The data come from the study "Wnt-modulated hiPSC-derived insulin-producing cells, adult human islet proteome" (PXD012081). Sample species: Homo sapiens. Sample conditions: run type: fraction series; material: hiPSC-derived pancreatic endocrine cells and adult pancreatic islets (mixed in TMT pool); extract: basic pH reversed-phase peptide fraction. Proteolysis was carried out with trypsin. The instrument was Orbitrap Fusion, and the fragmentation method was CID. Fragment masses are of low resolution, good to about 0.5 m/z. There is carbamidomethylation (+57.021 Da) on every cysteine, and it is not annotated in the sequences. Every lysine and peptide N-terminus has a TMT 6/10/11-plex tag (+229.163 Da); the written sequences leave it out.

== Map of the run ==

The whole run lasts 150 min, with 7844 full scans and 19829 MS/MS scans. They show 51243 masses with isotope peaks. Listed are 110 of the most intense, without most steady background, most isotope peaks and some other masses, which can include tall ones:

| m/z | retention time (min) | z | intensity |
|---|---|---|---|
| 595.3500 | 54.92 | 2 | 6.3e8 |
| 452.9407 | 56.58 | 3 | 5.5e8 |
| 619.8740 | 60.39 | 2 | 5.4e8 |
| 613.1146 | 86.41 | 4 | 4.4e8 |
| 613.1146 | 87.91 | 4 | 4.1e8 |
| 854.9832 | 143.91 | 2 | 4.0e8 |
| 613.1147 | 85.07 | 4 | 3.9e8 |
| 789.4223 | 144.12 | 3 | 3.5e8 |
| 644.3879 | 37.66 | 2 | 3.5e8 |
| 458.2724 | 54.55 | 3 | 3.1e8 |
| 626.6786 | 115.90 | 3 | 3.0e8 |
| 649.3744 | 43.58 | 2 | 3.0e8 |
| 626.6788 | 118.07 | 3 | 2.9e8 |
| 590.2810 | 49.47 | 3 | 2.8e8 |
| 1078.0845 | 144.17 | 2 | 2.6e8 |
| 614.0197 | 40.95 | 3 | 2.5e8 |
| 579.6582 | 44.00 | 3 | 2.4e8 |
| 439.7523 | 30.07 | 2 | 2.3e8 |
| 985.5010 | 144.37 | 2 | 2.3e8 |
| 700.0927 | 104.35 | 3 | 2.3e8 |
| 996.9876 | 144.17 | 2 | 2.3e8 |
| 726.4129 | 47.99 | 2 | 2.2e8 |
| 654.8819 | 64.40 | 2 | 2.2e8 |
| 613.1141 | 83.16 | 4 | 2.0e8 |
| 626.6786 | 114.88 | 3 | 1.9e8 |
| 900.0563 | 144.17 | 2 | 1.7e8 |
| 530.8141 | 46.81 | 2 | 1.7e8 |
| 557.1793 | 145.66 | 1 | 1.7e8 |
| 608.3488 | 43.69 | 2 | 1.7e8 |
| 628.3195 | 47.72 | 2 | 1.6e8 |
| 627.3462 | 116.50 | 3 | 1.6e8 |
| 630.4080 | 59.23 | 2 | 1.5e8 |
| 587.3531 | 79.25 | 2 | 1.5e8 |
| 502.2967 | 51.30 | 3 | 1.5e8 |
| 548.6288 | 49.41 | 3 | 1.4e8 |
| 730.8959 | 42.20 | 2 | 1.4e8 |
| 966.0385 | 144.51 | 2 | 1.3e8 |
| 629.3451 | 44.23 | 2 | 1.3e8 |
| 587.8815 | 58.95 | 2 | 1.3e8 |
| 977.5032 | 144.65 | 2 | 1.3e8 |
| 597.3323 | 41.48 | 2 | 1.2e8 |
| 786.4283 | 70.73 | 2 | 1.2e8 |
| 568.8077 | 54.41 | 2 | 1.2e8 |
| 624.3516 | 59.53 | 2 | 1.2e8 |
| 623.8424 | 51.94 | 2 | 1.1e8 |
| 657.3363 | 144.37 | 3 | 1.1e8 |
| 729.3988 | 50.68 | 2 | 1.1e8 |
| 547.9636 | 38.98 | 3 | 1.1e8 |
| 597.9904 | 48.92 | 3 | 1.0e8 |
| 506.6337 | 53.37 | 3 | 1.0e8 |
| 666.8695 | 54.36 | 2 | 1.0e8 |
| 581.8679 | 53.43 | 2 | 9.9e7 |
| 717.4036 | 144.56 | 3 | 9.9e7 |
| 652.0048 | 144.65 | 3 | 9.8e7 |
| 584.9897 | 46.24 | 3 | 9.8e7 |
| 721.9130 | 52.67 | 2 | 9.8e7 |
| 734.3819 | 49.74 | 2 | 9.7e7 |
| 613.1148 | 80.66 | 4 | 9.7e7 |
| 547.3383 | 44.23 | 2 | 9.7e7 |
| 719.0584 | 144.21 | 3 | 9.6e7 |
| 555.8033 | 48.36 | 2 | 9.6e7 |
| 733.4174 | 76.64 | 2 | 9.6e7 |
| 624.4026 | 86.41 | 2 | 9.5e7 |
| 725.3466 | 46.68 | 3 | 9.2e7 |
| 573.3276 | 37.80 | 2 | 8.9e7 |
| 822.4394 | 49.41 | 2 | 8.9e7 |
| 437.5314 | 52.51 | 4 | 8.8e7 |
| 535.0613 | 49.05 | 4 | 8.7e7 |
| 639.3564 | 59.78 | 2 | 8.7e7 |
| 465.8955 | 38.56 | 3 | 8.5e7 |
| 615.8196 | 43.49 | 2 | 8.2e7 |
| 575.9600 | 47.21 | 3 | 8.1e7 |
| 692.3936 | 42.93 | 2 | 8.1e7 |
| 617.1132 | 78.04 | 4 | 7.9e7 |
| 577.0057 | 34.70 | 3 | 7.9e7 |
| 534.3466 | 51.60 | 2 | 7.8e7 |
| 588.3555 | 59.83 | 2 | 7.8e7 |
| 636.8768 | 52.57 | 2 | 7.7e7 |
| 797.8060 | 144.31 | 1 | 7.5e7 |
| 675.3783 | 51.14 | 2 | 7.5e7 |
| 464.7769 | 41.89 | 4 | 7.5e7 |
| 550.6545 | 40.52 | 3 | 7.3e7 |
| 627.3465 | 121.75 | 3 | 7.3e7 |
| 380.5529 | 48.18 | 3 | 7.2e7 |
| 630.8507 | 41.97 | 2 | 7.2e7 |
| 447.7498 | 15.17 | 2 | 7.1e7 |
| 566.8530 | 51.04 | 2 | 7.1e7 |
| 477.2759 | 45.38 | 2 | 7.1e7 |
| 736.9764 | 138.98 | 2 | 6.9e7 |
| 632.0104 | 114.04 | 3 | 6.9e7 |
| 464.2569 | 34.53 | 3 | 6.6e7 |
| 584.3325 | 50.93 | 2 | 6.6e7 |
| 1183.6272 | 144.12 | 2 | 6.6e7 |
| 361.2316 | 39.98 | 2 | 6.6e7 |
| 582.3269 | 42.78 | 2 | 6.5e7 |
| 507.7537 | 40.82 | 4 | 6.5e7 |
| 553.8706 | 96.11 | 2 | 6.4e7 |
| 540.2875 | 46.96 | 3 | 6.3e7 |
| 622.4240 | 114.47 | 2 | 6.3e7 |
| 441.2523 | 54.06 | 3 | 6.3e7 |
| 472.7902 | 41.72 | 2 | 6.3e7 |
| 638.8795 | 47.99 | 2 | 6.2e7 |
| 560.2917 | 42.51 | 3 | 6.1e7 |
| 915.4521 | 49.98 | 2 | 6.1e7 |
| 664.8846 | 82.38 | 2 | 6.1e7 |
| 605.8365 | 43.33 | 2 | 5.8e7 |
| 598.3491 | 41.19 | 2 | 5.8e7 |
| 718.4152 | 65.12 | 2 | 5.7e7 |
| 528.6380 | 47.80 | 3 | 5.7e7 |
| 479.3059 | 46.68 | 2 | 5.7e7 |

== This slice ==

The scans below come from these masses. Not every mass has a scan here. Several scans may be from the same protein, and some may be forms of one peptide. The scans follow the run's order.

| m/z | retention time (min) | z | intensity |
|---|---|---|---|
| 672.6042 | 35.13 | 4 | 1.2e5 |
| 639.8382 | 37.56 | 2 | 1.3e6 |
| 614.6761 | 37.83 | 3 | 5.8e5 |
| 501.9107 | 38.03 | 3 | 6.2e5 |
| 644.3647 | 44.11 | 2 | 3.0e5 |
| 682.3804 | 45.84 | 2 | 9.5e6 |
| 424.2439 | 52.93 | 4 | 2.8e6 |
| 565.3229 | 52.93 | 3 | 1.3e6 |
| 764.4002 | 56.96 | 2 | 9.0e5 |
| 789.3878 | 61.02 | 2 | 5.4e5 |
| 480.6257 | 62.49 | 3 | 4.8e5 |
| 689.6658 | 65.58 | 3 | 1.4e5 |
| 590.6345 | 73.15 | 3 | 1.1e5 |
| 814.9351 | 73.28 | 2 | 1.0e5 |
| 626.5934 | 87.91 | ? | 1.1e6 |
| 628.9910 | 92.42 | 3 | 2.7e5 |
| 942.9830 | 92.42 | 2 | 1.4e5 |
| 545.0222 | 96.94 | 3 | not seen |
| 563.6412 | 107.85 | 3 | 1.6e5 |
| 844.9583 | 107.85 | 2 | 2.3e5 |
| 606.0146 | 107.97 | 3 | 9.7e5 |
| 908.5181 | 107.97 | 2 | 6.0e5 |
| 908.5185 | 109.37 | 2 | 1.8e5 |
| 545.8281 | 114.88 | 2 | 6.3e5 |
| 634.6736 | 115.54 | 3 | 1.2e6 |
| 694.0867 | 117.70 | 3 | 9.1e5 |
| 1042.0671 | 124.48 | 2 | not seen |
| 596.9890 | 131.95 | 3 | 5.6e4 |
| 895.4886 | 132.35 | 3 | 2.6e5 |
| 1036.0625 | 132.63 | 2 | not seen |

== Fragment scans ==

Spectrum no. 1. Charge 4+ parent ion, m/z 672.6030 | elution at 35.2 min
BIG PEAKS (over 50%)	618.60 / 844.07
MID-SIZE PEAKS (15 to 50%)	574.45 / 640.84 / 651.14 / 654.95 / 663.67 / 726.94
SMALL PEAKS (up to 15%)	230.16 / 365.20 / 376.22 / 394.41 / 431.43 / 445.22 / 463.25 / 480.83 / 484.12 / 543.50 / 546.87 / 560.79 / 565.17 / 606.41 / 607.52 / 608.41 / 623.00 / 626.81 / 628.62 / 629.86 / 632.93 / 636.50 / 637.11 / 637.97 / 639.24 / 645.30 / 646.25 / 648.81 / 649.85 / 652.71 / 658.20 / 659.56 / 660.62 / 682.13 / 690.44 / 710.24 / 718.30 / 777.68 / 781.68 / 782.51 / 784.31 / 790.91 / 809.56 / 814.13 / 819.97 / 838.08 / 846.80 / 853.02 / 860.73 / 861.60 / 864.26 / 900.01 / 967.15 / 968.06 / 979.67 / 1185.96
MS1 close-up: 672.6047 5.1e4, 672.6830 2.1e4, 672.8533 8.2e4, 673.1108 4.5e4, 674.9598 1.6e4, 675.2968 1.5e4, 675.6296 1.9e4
Marked peaks: 376.22 is y1; 463.25 is y2; 710.24 is y4; 967.15 is y6; 726.94 is y8++; 900.01 is y11++; 618.60 is b7++; 574.45 is b9+++; 718.30 is y8-H2O++ or y8-NH3++; 968.06 is y6 13C
Peptide: KAACACDQKPCSCSK, confident

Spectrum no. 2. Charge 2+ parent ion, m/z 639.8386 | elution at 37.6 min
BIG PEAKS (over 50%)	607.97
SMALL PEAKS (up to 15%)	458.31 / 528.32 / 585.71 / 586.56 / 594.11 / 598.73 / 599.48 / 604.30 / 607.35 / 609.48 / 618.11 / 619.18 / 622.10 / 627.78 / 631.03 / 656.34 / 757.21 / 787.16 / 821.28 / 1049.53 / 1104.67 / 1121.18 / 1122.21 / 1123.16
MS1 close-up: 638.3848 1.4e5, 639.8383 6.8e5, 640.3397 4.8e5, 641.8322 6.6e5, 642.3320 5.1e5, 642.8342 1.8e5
Marked peaks: 1104.67 is b9; 631.03 is parent-H2O++
Peptide: GGALQMTTDR, fairly confident

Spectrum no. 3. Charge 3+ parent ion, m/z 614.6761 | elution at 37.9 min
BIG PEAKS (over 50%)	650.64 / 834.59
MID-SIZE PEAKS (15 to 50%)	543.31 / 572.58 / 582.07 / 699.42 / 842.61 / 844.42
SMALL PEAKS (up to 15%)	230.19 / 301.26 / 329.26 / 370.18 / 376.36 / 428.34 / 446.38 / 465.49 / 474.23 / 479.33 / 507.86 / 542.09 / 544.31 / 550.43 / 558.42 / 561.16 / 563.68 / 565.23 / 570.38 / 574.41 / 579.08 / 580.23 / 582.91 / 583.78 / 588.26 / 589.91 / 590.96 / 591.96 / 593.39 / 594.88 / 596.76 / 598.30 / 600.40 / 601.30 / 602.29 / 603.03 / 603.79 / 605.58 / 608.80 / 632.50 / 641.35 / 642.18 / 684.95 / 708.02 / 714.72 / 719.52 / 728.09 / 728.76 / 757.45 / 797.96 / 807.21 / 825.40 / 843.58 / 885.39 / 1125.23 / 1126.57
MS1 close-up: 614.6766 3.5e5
Marked peaks: 699.42 is y7; 885.39 is y9; 650.64 is y11++; 708.02 is y12++; 757.45 is y13++; 329.26 is b1; 428.34 is b2; 543.31 is b3; 600.40 is b4; 507.86 is b6++; 572.58 is b7++; 684.95 is b10++; 834.59 is b13++; 370.18 is y3-NH3; 301.26 is a1; 608.80 is parent-H2O+++; 544.31 is b3 13C; 601.30 is b4 13C
Peptide: VVN[+0.9840]GKGEGPASPDR, confident

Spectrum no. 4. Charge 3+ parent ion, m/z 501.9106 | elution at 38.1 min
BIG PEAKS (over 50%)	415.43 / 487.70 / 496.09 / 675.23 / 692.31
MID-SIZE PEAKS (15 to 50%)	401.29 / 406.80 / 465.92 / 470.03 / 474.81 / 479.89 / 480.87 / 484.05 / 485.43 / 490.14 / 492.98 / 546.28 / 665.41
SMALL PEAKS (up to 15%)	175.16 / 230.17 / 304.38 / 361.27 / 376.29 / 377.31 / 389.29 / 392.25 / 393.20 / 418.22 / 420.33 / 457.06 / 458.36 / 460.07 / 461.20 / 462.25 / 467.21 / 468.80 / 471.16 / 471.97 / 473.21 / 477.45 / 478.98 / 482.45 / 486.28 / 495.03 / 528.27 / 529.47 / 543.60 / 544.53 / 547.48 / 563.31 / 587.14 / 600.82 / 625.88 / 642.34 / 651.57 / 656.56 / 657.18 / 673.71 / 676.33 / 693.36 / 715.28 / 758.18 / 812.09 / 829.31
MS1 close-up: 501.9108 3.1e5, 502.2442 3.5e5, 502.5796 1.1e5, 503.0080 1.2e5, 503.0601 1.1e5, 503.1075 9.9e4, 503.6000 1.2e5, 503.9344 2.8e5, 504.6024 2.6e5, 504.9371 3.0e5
Marked peaks: 175.16 is y1; 418.22 is y3; 546.28 is y4; 675.23 is y5; 406.80 is y6++; 563.31 is b2; 692.31 is b3; 829.31 is b4; 415.43 is b4++; 479.89 is b5++; 543.60 is b6++; 600.82 is b7++; 665.41 is b8++; 496.09 is parent-H2O+++; 676.33 is y5 13C; 693.36 is b3 13C
Peptide: WFEHEQNER, confident

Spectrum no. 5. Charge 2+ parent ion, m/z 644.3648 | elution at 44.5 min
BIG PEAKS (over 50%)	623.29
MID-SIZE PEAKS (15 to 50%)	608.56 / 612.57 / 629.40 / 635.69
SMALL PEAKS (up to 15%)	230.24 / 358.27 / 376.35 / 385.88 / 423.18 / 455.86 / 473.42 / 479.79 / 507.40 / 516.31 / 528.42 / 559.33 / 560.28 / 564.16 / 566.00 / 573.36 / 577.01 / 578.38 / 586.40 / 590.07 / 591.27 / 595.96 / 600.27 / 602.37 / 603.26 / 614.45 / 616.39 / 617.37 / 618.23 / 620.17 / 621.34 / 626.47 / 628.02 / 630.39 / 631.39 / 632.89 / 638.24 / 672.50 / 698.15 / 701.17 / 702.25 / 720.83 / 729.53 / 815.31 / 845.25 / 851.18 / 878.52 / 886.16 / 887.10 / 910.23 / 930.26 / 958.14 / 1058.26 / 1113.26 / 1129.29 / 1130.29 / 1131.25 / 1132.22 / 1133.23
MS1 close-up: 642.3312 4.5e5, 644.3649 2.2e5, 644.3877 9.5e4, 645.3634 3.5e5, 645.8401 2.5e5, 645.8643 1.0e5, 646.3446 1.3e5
Marked peaks: 559.33 is y5; 672.50 is y6; 616.39 is b4; 729.53 is b5; 358.27 is y3-NH3; 635.69 is parent-H2O++
Peptide: SNANLPSSLR, fairly confident

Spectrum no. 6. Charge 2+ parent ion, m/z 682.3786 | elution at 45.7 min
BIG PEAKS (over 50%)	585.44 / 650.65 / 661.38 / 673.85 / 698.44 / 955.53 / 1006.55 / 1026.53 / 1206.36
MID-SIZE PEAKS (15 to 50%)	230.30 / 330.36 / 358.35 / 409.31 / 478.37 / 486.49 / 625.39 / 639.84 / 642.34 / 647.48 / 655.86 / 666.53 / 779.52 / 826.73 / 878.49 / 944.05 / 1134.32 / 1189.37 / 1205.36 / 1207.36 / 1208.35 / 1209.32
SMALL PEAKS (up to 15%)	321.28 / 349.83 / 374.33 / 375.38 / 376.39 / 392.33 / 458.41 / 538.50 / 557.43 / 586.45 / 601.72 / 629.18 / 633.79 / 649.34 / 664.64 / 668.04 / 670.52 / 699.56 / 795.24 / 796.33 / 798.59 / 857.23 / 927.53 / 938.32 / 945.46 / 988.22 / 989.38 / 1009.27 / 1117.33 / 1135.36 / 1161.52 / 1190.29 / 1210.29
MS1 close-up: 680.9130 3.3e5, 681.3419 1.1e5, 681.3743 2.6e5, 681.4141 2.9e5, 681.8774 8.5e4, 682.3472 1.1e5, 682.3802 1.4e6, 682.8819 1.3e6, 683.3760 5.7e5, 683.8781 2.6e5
Marked peaks: 409.31 is y3; 538.50 is y4; 666.53 is y5; 779.52 is y6; 878.49 is y7; 1006.55 is y8; 358.35 is b1; 486.49 is b2; 585.44 is b3; 698.44 is b4; 826.73 is b5; 955.53 is b6; 1026.53 is b7; 321.28 is y2-NH3; 392.33 is y3-NH3; 649.34 is y5-NH3; 330.36 is a1; 458.41 is a2; 557.43 is a3; 670.52 is a4; 798.59 is a5; 673.85 is parent-H2O++; 586.45 is b3 13C; 699.56 is b4 13C
Peptide: QQVLQEAYR, confident

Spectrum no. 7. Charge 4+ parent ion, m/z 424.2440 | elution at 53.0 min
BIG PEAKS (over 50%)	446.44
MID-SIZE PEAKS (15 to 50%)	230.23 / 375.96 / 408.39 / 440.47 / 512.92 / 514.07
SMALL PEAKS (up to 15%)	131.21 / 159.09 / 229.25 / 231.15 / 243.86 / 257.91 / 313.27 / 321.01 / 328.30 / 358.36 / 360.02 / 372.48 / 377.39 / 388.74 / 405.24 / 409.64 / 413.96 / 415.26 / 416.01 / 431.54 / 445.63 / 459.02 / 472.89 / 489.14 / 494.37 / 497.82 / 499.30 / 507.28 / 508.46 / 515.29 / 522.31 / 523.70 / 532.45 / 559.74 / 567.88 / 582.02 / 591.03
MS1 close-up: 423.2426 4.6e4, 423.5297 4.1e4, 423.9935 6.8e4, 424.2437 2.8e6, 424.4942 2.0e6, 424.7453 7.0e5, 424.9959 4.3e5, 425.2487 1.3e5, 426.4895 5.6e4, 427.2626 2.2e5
Marked peaks: 375.96 is y4++; 497.82 is y6++; 591.03 is y7++; 446.44 is y8+++; 408.39 is b4++; 472.89 is b5++; 508.46 is b6++; 440.47 is y5++ or b8+++
Peptide: QRWDEAFRK, confident

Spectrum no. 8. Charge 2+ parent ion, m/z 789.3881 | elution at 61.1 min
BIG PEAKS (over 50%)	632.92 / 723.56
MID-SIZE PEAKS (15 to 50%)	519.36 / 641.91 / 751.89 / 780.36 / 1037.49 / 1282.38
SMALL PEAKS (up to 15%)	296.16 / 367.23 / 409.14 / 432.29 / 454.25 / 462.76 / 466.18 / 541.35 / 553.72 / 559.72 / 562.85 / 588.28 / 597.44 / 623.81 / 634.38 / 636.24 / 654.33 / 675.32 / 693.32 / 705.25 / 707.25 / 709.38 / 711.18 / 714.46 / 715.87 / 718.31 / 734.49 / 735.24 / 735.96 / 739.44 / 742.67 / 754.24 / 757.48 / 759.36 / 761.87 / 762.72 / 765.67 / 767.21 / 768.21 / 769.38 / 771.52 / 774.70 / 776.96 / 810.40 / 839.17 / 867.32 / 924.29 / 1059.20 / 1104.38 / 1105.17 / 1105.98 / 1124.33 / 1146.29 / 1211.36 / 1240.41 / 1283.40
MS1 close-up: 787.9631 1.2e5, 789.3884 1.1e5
Marked peaks: 296.16 is y3; 454.25 is y5; 541.35 is y6; 654.33 is y7; 768.21 is y9; 1059.20 is y12; 1146.29 is y13; 432.29 is b2; 519.36 is b3; 739.44 is b5; 810.40 is b6; 867.32 is b7; 924.29 is b8; 1037.49 is b9; 1124.33 is b10; 1211.36 is b11; 1282.38 is b12; 636.24 is y7-H2O; 693.32 is y8-H2O; 780.36 is parent-H2O++; 769.38 is y9 13C; 1283.40 is b12 13C
Peptide: TTSGYAGGLSSAYGG, confident

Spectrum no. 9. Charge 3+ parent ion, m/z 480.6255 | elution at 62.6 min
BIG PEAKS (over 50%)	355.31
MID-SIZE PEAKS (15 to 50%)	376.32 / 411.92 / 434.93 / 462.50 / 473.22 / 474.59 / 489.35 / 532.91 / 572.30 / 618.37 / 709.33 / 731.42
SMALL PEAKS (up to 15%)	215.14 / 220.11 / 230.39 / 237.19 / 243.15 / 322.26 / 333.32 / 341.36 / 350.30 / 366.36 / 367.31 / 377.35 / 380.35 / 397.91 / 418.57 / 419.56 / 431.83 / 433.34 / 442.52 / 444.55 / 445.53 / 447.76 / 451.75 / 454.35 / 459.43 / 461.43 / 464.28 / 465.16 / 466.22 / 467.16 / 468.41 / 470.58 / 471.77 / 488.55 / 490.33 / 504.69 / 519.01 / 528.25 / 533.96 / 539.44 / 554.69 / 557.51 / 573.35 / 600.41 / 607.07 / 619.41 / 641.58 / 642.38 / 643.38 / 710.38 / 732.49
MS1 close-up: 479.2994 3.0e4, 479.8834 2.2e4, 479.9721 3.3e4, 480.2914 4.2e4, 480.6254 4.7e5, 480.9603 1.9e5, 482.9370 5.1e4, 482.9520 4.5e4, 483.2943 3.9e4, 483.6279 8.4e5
Marked peaks: 376.32 is y1; 489.35 is y2; 618.37 is y3; 731.42 is y4; 434.93 is y5++; 473.22 is b2; 572.30 is b3; 709.33 is b4; 355.31 is b4++; 411.92 is b5++; 532.91 is b7++; 600.41 is y3-H2O; 474.59 is parent-H2O+++; 377.35 is y1 13C; 490.33 is y2 13C; 573.35 is b3 13C; 619.41 is y3 13C; 710.38 is b4 13C; 732.49 is y4 13C
Peptide: NEVHLEIK, confident

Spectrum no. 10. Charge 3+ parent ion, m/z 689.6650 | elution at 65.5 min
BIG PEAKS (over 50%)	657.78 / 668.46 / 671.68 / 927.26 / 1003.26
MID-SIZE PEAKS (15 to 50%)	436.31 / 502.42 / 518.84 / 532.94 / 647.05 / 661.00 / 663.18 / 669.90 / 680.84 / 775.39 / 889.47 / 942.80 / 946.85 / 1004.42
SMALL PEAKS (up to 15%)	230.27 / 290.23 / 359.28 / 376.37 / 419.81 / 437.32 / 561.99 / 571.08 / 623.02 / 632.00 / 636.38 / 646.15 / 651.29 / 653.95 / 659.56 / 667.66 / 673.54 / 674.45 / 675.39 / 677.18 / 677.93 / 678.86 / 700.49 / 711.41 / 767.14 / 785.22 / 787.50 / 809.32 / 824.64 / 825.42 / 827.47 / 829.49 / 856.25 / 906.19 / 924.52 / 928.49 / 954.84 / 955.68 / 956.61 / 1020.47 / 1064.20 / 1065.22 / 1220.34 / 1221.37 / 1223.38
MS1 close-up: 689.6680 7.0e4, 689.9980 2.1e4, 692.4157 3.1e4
Marked peaks: 646.15 is y5; 906.19 is y7; 1003.26 is y8; 502.42 is y8++; 571.08 is y9++; 785.22 is b5; 856.25 is b6; 927.26 is b7; 1064.20 is b8; 532.94 is b8++; 647.05 is b10++; 711.41 is b11++; 824.64 is b13++; 889.47 is b14++; 946.85 is b15++; 767.14 is b5-H2O; 775.39 is b12++ or y6; 1004.42 is y8 13C; 1065.22 is b8 13C
Peptide: YSFGTAAHPMEQVEDR, confident

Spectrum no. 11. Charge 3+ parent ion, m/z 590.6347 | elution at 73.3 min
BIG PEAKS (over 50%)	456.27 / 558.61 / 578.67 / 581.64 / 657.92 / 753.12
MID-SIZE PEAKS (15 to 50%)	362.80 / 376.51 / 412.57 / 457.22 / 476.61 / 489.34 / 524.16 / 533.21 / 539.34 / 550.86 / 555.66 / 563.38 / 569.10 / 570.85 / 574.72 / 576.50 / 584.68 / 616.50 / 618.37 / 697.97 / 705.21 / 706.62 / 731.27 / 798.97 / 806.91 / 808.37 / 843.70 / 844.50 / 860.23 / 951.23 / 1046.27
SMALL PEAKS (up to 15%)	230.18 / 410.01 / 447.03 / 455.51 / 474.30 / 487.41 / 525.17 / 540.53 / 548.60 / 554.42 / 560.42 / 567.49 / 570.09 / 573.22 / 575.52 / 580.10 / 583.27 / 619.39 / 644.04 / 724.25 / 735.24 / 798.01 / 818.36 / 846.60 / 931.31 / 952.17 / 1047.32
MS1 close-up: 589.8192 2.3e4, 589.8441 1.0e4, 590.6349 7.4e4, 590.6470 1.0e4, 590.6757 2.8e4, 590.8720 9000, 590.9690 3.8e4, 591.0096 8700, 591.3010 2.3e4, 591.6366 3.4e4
Marked peaks: 489.34 is y4; 618.37 is y5; 818.36 is y7; 410.01 is y7++; 474.30 is b2; 476.61 is b6++; 533.21 is b7++; 576.50 is b8++; 798.01 is b12++; 456.27 is b2-H2O; 584.68 is parent-H2O+++; 457.22 is b2-H2O 13C
Peptide: MLYDAQLSEEQGR isolated at M+1, doubtful

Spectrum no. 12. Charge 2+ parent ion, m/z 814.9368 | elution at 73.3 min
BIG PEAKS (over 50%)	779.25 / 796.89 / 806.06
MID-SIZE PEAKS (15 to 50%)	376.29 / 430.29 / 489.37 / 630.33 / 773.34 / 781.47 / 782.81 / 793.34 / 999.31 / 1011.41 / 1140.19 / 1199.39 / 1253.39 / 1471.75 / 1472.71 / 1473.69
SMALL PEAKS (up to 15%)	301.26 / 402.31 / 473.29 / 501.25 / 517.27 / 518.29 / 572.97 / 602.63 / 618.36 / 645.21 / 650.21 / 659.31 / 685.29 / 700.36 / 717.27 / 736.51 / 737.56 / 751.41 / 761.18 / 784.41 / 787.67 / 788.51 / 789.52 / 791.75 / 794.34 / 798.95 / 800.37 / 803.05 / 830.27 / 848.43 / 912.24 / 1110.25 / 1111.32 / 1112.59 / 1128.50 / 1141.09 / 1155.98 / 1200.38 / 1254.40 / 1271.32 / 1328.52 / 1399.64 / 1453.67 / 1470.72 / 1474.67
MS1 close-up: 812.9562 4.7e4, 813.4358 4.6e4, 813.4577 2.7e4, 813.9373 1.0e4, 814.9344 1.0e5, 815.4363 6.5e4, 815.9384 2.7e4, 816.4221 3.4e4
Marked peaks: 376.29 is y1; 489.37 is y2; 618.36 is y3; 781.47 is y4; 912.24 is y5; 999.31 is y6; 1128.50 is y7; 1199.39 is y8; 1328.52 is y9; 301.26 is b1; 430.29 is b2; 501.25 is b3; 630.33 is b4; 717.27 is b5; 848.43 is b6; 1011.41 is b7; 1140.19 is b8; 1253.39 is b9; 830.27 is b6-H2O; 402.31 is a2; 473.29 is a3; 806.06 is parent-H2O++; 1141.09 is b8 13C; 1200.38 is y8 13C; 1254.40 is b9 13C
Peptide: AEAESMYQ[+0.9840]IK, confident

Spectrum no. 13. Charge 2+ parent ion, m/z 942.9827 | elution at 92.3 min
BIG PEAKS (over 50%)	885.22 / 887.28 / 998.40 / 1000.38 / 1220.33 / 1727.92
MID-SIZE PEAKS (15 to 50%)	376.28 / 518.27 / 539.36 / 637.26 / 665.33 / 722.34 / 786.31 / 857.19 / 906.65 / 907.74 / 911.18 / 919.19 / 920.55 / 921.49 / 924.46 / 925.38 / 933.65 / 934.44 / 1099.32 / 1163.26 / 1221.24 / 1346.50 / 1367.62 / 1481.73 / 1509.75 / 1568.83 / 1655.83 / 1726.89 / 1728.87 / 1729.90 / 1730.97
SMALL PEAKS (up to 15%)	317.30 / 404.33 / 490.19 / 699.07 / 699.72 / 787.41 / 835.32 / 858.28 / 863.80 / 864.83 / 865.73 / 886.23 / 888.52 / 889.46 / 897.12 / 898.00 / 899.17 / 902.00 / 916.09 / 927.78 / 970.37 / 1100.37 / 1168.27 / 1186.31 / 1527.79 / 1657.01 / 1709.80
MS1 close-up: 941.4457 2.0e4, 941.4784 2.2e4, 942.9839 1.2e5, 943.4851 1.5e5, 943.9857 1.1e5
Marked peaks: 376.28 is y1; 539.36 is y2; 699.07 is y3; 786.31 is y4; 887.28 is y5; 1000.38 is y6; 1163.26 is y7; 1220.33 is y8; 1367.62 is y9; 1481.73 is y10; 1568.83 is y11; 317.30 is b1; 404.33 is b2; 518.27 is b3; 665.33 is b4; 722.34 is b5; 885.22 is b6; 998.40 is b7; 1099.32 is b8; 1186.31 is b9; 1346.50 is b10; 1509.75 is b11; 490.19 is a3; 637.26 is a4; 787.41 is y4 13C; 886.23 is b6 13C; 1100.37 is b8 13C; 1221.24 is y8 13C
Peptide: SSNFGYITSCYK, confident

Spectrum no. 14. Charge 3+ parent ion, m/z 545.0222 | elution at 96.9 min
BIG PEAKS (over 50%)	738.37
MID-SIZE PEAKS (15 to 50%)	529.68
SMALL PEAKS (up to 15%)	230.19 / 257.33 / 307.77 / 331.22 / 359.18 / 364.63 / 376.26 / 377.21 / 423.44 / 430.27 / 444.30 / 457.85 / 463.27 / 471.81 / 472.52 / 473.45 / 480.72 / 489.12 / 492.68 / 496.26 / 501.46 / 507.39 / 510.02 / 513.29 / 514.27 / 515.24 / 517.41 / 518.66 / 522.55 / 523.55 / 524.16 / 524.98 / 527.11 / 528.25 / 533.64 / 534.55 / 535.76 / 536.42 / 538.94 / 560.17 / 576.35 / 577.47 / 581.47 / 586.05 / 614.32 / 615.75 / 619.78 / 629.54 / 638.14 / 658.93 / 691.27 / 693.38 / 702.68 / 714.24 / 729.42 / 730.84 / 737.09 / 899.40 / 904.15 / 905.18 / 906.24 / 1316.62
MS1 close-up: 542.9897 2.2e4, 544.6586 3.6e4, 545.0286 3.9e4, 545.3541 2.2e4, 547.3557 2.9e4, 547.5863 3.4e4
Marked peaks: 376.26 is y1; 463.27 is y2; 576.35 is y3; 691.27 is y4; 524.98 is y5++; 581.47 is y6++; 638.14 is y7++; 359.18 is b1; 471.81 is b4++; 529.68 is b5++; 586.05 is b6++; 538.94 is parent-H2O+++; 377.21 is y1 13C; 577.47 is y3 13C
Peptide: ELLKDLSK, confident

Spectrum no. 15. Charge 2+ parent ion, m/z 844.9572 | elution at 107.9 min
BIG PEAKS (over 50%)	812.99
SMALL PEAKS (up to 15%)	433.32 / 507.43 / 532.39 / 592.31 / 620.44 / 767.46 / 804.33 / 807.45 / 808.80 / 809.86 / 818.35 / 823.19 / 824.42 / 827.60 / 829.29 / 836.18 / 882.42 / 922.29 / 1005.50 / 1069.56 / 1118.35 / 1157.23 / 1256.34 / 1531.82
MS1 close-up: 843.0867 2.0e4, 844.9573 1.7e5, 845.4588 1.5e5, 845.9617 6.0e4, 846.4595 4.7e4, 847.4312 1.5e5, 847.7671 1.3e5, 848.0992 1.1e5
Marked peaks: 433.32 is y2; 532.39 is y3; 807.45 is y5; 507.43 is b2; 620.44 is b3; 882.42 is b5; 836.18 is parent-H2O++
Peptide: NYIM[+15.9949]DFQVGK, fairly confident

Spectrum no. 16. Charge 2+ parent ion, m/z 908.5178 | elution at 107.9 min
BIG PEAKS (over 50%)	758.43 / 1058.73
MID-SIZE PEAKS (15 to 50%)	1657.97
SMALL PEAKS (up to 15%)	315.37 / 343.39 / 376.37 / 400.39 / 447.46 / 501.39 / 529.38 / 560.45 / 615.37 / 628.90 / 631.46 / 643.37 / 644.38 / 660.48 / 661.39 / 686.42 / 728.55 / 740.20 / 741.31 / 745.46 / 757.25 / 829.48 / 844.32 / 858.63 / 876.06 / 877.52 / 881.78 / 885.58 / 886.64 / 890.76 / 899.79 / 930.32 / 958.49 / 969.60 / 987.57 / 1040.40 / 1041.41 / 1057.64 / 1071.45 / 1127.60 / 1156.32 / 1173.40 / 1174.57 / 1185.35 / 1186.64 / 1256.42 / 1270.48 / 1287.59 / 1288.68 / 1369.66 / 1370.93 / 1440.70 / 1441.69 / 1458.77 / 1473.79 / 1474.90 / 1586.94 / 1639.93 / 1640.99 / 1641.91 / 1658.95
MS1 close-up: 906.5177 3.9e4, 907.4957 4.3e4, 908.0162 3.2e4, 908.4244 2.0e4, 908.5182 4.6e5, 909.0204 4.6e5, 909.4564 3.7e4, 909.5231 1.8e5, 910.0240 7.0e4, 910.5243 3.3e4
Marked peaks: 376.37 is y1; 447.46 is y2; 560.45 is y3; 631.46 is y4; 745.46 is y5; 858.63 is y6; 987.57 is y7; 1058.73 is y8; 1287.59 is y10; 1473.79 is y12; 343.39 is b1; 400.39 is b2; 529.38 is b3; 643.37 is b4; 758.43 is b5; 829.48 is b6; 958.49 is b7; 1071.45 is b8; 1369.66 is b11; 1440.70 is b12; 741.31 is b5-NH3; 501.39 is a3; 899.79 is parent-H2O++; 1288.68 is y10 13C; 1441.69 is b12 13C; 1474.90 is y12 13C
Peptide: LGENN[+0.9840]AELNALAK, confident

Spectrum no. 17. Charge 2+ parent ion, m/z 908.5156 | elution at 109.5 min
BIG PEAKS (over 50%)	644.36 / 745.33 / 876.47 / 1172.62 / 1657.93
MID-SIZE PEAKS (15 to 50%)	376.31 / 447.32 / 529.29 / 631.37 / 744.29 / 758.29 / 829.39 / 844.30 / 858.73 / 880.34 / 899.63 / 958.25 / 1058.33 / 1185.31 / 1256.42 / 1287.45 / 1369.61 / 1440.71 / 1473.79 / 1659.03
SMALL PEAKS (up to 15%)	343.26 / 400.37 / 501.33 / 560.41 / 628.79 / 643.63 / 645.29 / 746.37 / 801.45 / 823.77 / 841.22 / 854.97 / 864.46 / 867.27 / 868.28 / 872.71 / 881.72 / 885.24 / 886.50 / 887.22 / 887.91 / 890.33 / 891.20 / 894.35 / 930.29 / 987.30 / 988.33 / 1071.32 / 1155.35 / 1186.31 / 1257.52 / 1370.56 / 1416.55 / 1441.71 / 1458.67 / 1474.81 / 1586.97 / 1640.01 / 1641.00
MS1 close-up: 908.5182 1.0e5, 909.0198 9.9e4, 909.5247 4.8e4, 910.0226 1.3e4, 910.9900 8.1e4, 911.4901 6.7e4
Same precursor as scan 16, but 2 min later. A modification may sit on another residue here, which would move the fragments between the two sites. Shared peaks include that scan's y3, y4, y5, y6, y7, y8, y10 and y12.
Marked peaks: 376.31 is y1; 447.32 is y2; 560.41 is y3; 631.37 is y4; 745.33 is y5; 858.73 is y6; 987.30 is y7; 1058.33 is y8; 1172.62 is y9; 1287.45 is y10; 1416.55 is y11; 1473.79 is y12; 343.26 is b1; 400.37 is b2; 529.29 is b3; 644.36 is b4; 758.29 is b5; 829.39 is b6; 958.25 is b7; 1071.32 is b8; 1185.31 is b9; 1256.42 is b10; 1369.61 is b11; 1440.71 is b12; 501.33 is a3; 801.45 is a6; 930.29 is a7; 899.63 is parent-H2O++; 645.29 is b4 13C; 746.37 is y5 13C; 988.33 is y7 13C; 1186.31 is b9 13C; 1257.52 is b10 13C; 1370.56 is b11 13C; 1441.71 is b12 13C; 1474.81 is y12 13C
Peptide: LGEN[+0.9840]NAELNALAK, fairly confident

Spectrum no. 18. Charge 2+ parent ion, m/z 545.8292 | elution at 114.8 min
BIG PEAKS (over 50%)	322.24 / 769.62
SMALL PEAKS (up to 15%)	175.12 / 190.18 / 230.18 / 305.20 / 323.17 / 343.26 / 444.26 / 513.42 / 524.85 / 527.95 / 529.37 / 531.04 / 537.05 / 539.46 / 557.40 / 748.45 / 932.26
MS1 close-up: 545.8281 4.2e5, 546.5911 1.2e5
Marked peaks: 175.12 is y1; 322.24 is y2; 748.45 is y6; 343.26 is b1; 557.40 is b3; 769.62 is b5; 305.20 is y2-NH3; 529.37 is a3; 537.05 is parent-H2O++
Peptide: ITLPDFR, leaning

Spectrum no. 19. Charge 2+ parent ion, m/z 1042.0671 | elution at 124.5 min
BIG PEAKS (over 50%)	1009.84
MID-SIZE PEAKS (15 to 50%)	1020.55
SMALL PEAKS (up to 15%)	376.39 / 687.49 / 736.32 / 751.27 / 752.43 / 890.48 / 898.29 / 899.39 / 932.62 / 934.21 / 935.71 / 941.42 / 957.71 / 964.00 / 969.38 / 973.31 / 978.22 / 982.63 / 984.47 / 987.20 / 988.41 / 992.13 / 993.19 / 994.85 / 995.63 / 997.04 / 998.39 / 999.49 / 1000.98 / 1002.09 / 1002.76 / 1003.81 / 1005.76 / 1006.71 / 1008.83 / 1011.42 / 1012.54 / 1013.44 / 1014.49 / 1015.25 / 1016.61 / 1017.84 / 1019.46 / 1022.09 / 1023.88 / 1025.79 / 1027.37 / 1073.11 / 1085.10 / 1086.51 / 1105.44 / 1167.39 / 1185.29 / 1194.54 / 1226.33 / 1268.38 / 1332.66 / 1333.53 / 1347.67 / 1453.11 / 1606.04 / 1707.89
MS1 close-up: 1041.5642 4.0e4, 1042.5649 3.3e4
Marked peaks: 376.39 is y1; 751.27 is y4; 736.32 is b4; 1332.66 is b9; 752.43 is y4 13C; 1333.53 is b9 13C
Peptide: YEVDQQIQVLM[+15.9949]DK, leaning

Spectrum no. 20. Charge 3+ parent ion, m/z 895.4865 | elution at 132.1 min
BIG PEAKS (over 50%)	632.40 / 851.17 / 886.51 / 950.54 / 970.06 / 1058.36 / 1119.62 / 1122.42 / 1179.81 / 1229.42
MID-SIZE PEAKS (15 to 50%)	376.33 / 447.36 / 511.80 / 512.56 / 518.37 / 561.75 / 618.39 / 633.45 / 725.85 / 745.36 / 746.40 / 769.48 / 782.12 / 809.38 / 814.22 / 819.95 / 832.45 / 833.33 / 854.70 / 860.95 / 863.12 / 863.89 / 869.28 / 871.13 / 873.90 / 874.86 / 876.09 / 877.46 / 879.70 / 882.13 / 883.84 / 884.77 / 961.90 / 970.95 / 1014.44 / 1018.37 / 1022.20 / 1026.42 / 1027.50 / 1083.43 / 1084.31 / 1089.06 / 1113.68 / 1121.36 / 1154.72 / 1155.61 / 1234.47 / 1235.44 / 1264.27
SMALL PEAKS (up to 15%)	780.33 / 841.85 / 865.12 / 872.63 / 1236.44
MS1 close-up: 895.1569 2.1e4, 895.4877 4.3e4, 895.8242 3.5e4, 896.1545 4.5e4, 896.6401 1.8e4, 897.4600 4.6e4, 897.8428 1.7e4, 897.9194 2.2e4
Marked peaks: 376.33 is y1; 447.36 is y2; 518.37 is y3; 632.40 is y4; 745.36 is y5; 725.85 is y11++; 782.12 is y12++; 780.33 is b5; 511.80 is b7++; 832.45 is b13++; 970.06 is b15++; 1026.42 is b16++; 1083.43 is b17++; 1154.72 is b19++; 633.45 is y4 13C; 746.40 is y5 13C
Peptide: LGEHNIEVLEGNEQFINAAK isolated at M+1, fairly confident

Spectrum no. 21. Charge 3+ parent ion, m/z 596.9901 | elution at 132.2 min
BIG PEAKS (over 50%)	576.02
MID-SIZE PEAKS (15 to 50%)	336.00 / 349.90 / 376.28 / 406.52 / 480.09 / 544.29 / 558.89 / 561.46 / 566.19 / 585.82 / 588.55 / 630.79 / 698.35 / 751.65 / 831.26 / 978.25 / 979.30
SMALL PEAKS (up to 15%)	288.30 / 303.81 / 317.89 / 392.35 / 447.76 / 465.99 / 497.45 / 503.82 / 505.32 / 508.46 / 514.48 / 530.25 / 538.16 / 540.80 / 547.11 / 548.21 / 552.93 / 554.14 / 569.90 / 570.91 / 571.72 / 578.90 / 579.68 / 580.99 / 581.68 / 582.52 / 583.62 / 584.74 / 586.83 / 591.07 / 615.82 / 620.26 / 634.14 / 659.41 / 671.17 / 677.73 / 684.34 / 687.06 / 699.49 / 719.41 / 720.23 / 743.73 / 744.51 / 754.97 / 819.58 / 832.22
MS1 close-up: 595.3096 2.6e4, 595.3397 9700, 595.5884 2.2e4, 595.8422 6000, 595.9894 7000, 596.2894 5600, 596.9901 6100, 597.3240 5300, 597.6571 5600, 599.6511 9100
Marked peaks: 288.30 is y2; 530.25 is y4; 659.41 is y5; 831.26 is y7; 561.46 is b3; 698.35 is b4; 349.90 is b4++; 406.52 is b5++; 480.09 is b6++; 508.46 is b7++; 566.19 is b8++; 630.79 is b9++; 687.06 is b10++; 751.65 is b11++; 699.49 is b4 13C; 832.22 is y7 13C
Peptide: LM[+15.9949]AHLFGDELEIR, confident

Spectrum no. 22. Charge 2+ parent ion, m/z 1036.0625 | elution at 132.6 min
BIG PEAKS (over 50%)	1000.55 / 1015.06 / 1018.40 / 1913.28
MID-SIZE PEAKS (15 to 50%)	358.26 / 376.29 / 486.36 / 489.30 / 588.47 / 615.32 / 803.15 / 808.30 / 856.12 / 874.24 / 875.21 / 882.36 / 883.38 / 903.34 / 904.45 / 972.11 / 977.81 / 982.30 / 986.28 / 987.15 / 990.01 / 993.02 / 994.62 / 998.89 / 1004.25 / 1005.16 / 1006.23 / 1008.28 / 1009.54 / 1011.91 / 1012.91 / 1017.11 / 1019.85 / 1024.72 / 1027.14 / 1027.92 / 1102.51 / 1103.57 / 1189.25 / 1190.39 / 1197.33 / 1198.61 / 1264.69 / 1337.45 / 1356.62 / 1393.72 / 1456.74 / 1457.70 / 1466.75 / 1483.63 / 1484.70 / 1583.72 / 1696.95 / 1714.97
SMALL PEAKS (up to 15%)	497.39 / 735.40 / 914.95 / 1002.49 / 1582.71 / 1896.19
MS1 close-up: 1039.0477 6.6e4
Marked peaks: 376.29 is y1; 489.30 is y2; 588.47 is y3; 735.40 is y4; 882.36 is y5; 1456.74 is y11; 486.36 is b2; 615.32 is b3; 803.15 is b5; 874.24 is b6; 1483.63 is b11; 1582.71 is b12; 994.62 is y6-NH3; 1466.75 is b11-NH3; 358.26 is b1 or y1-H2O; 1027.14 is parent-H2O++; 875.21 is b6 13C
Peptide: QQETSAGEEFFVLK, confident

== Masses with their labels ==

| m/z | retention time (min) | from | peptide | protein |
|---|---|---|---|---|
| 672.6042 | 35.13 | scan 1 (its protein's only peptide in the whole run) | KAACACDQKPCSCSK | GAD2 (rests on one peptide) |
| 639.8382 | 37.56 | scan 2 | GGALQMTTDR | KDM4B |
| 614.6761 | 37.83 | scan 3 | VVN[+0.9840]GKGEGPASPDR | NRCAM |
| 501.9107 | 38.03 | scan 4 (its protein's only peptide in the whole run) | WFEHEQNER | KBTBD8 (rests on one peptide) |
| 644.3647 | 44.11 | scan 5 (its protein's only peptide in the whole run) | SNANLPSSLR | UBE3D (rests on one peptide) |
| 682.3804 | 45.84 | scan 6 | QQVLQEAYR | AS3MT |
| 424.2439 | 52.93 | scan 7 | QRWDEAFRK | APEX1 |
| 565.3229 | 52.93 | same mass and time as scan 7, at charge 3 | QRWDEAFRK | APEX1 |
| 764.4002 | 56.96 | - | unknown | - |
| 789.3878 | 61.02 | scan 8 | TTSGYAGGLSSAYGG | KRT8 (or a close relative) |
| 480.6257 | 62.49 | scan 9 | NEVHLEIK | NRCAM |
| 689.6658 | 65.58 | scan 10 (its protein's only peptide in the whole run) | YSFGTAAHPMEQVEDR | USP32 (rests on one peptide) |
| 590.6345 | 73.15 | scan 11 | MLYDAQLSEEQGR isolated at M+1 (only a guess) | AKAP9, if the peptide is right |
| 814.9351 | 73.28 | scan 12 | AEAESMYQ[+0.9840]IK | KRT8 (or a close relative) |
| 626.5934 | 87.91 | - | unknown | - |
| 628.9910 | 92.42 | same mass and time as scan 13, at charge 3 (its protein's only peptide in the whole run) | SSNFGYITSCYK | PAN3 (rests on one peptide) |
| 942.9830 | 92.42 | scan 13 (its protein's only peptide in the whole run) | SSNFGYITSCYK | PAN3 (rests on one peptide) |
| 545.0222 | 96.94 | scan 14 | ELLKDLSK | APOB |
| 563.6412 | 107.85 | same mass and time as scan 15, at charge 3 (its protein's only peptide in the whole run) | NYIM[+15.9949]DFQVGK | RBP1 (rests on one peptide) |
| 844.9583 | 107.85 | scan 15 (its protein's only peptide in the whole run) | NYIM[+15.9949]DFQVGK | RBP1 (rests on one peptide) |
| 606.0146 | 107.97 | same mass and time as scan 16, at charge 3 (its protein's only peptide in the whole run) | LGENN[+0.9840]AELNALAK | CPB1 (rests on one peptide) |
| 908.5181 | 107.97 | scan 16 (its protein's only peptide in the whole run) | LGENN[+0.9840]AELNALAK | CPB1 (rests on one peptide) |
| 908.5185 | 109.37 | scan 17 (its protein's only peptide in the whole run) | LGEN[+0.9840]NAELNALAK | CPB1 (rests on one peptide) |
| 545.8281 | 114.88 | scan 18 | ITLPDFR (uncertain) | APOB, if the peptide is right |
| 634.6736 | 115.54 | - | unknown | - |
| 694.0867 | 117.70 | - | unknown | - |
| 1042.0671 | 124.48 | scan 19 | YEVDQQIQVLM[+15.9949]DK (uncertain) | APOB, if the peptide is right |
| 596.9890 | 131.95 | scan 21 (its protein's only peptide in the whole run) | LM[+15.9949]AHLFGDELEIR | FARS2 (rests on one peptide) |
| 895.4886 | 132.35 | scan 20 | LGEHNIEVLEGNEQFINAAK isolated at M+1 | PRSS1 (or a close relative) |
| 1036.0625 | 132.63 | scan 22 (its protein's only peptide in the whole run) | QQETSAGEEFFVLK | SERPINI2 (rests on one peptide) |

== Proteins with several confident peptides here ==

- Scans 3 and 9: 2 peptides of Neuronal cell adhesion molecule (NRCAM, Q92823). These scans cover residues 536-543 and 930-943 of its 1304 residues.
- Scans 8 and 12: 2 peptides of Keratin, type II cytoskeletal 8 (KRT8, P05787). These scans cover residues 276-285 and 415-429 of its 483 residues.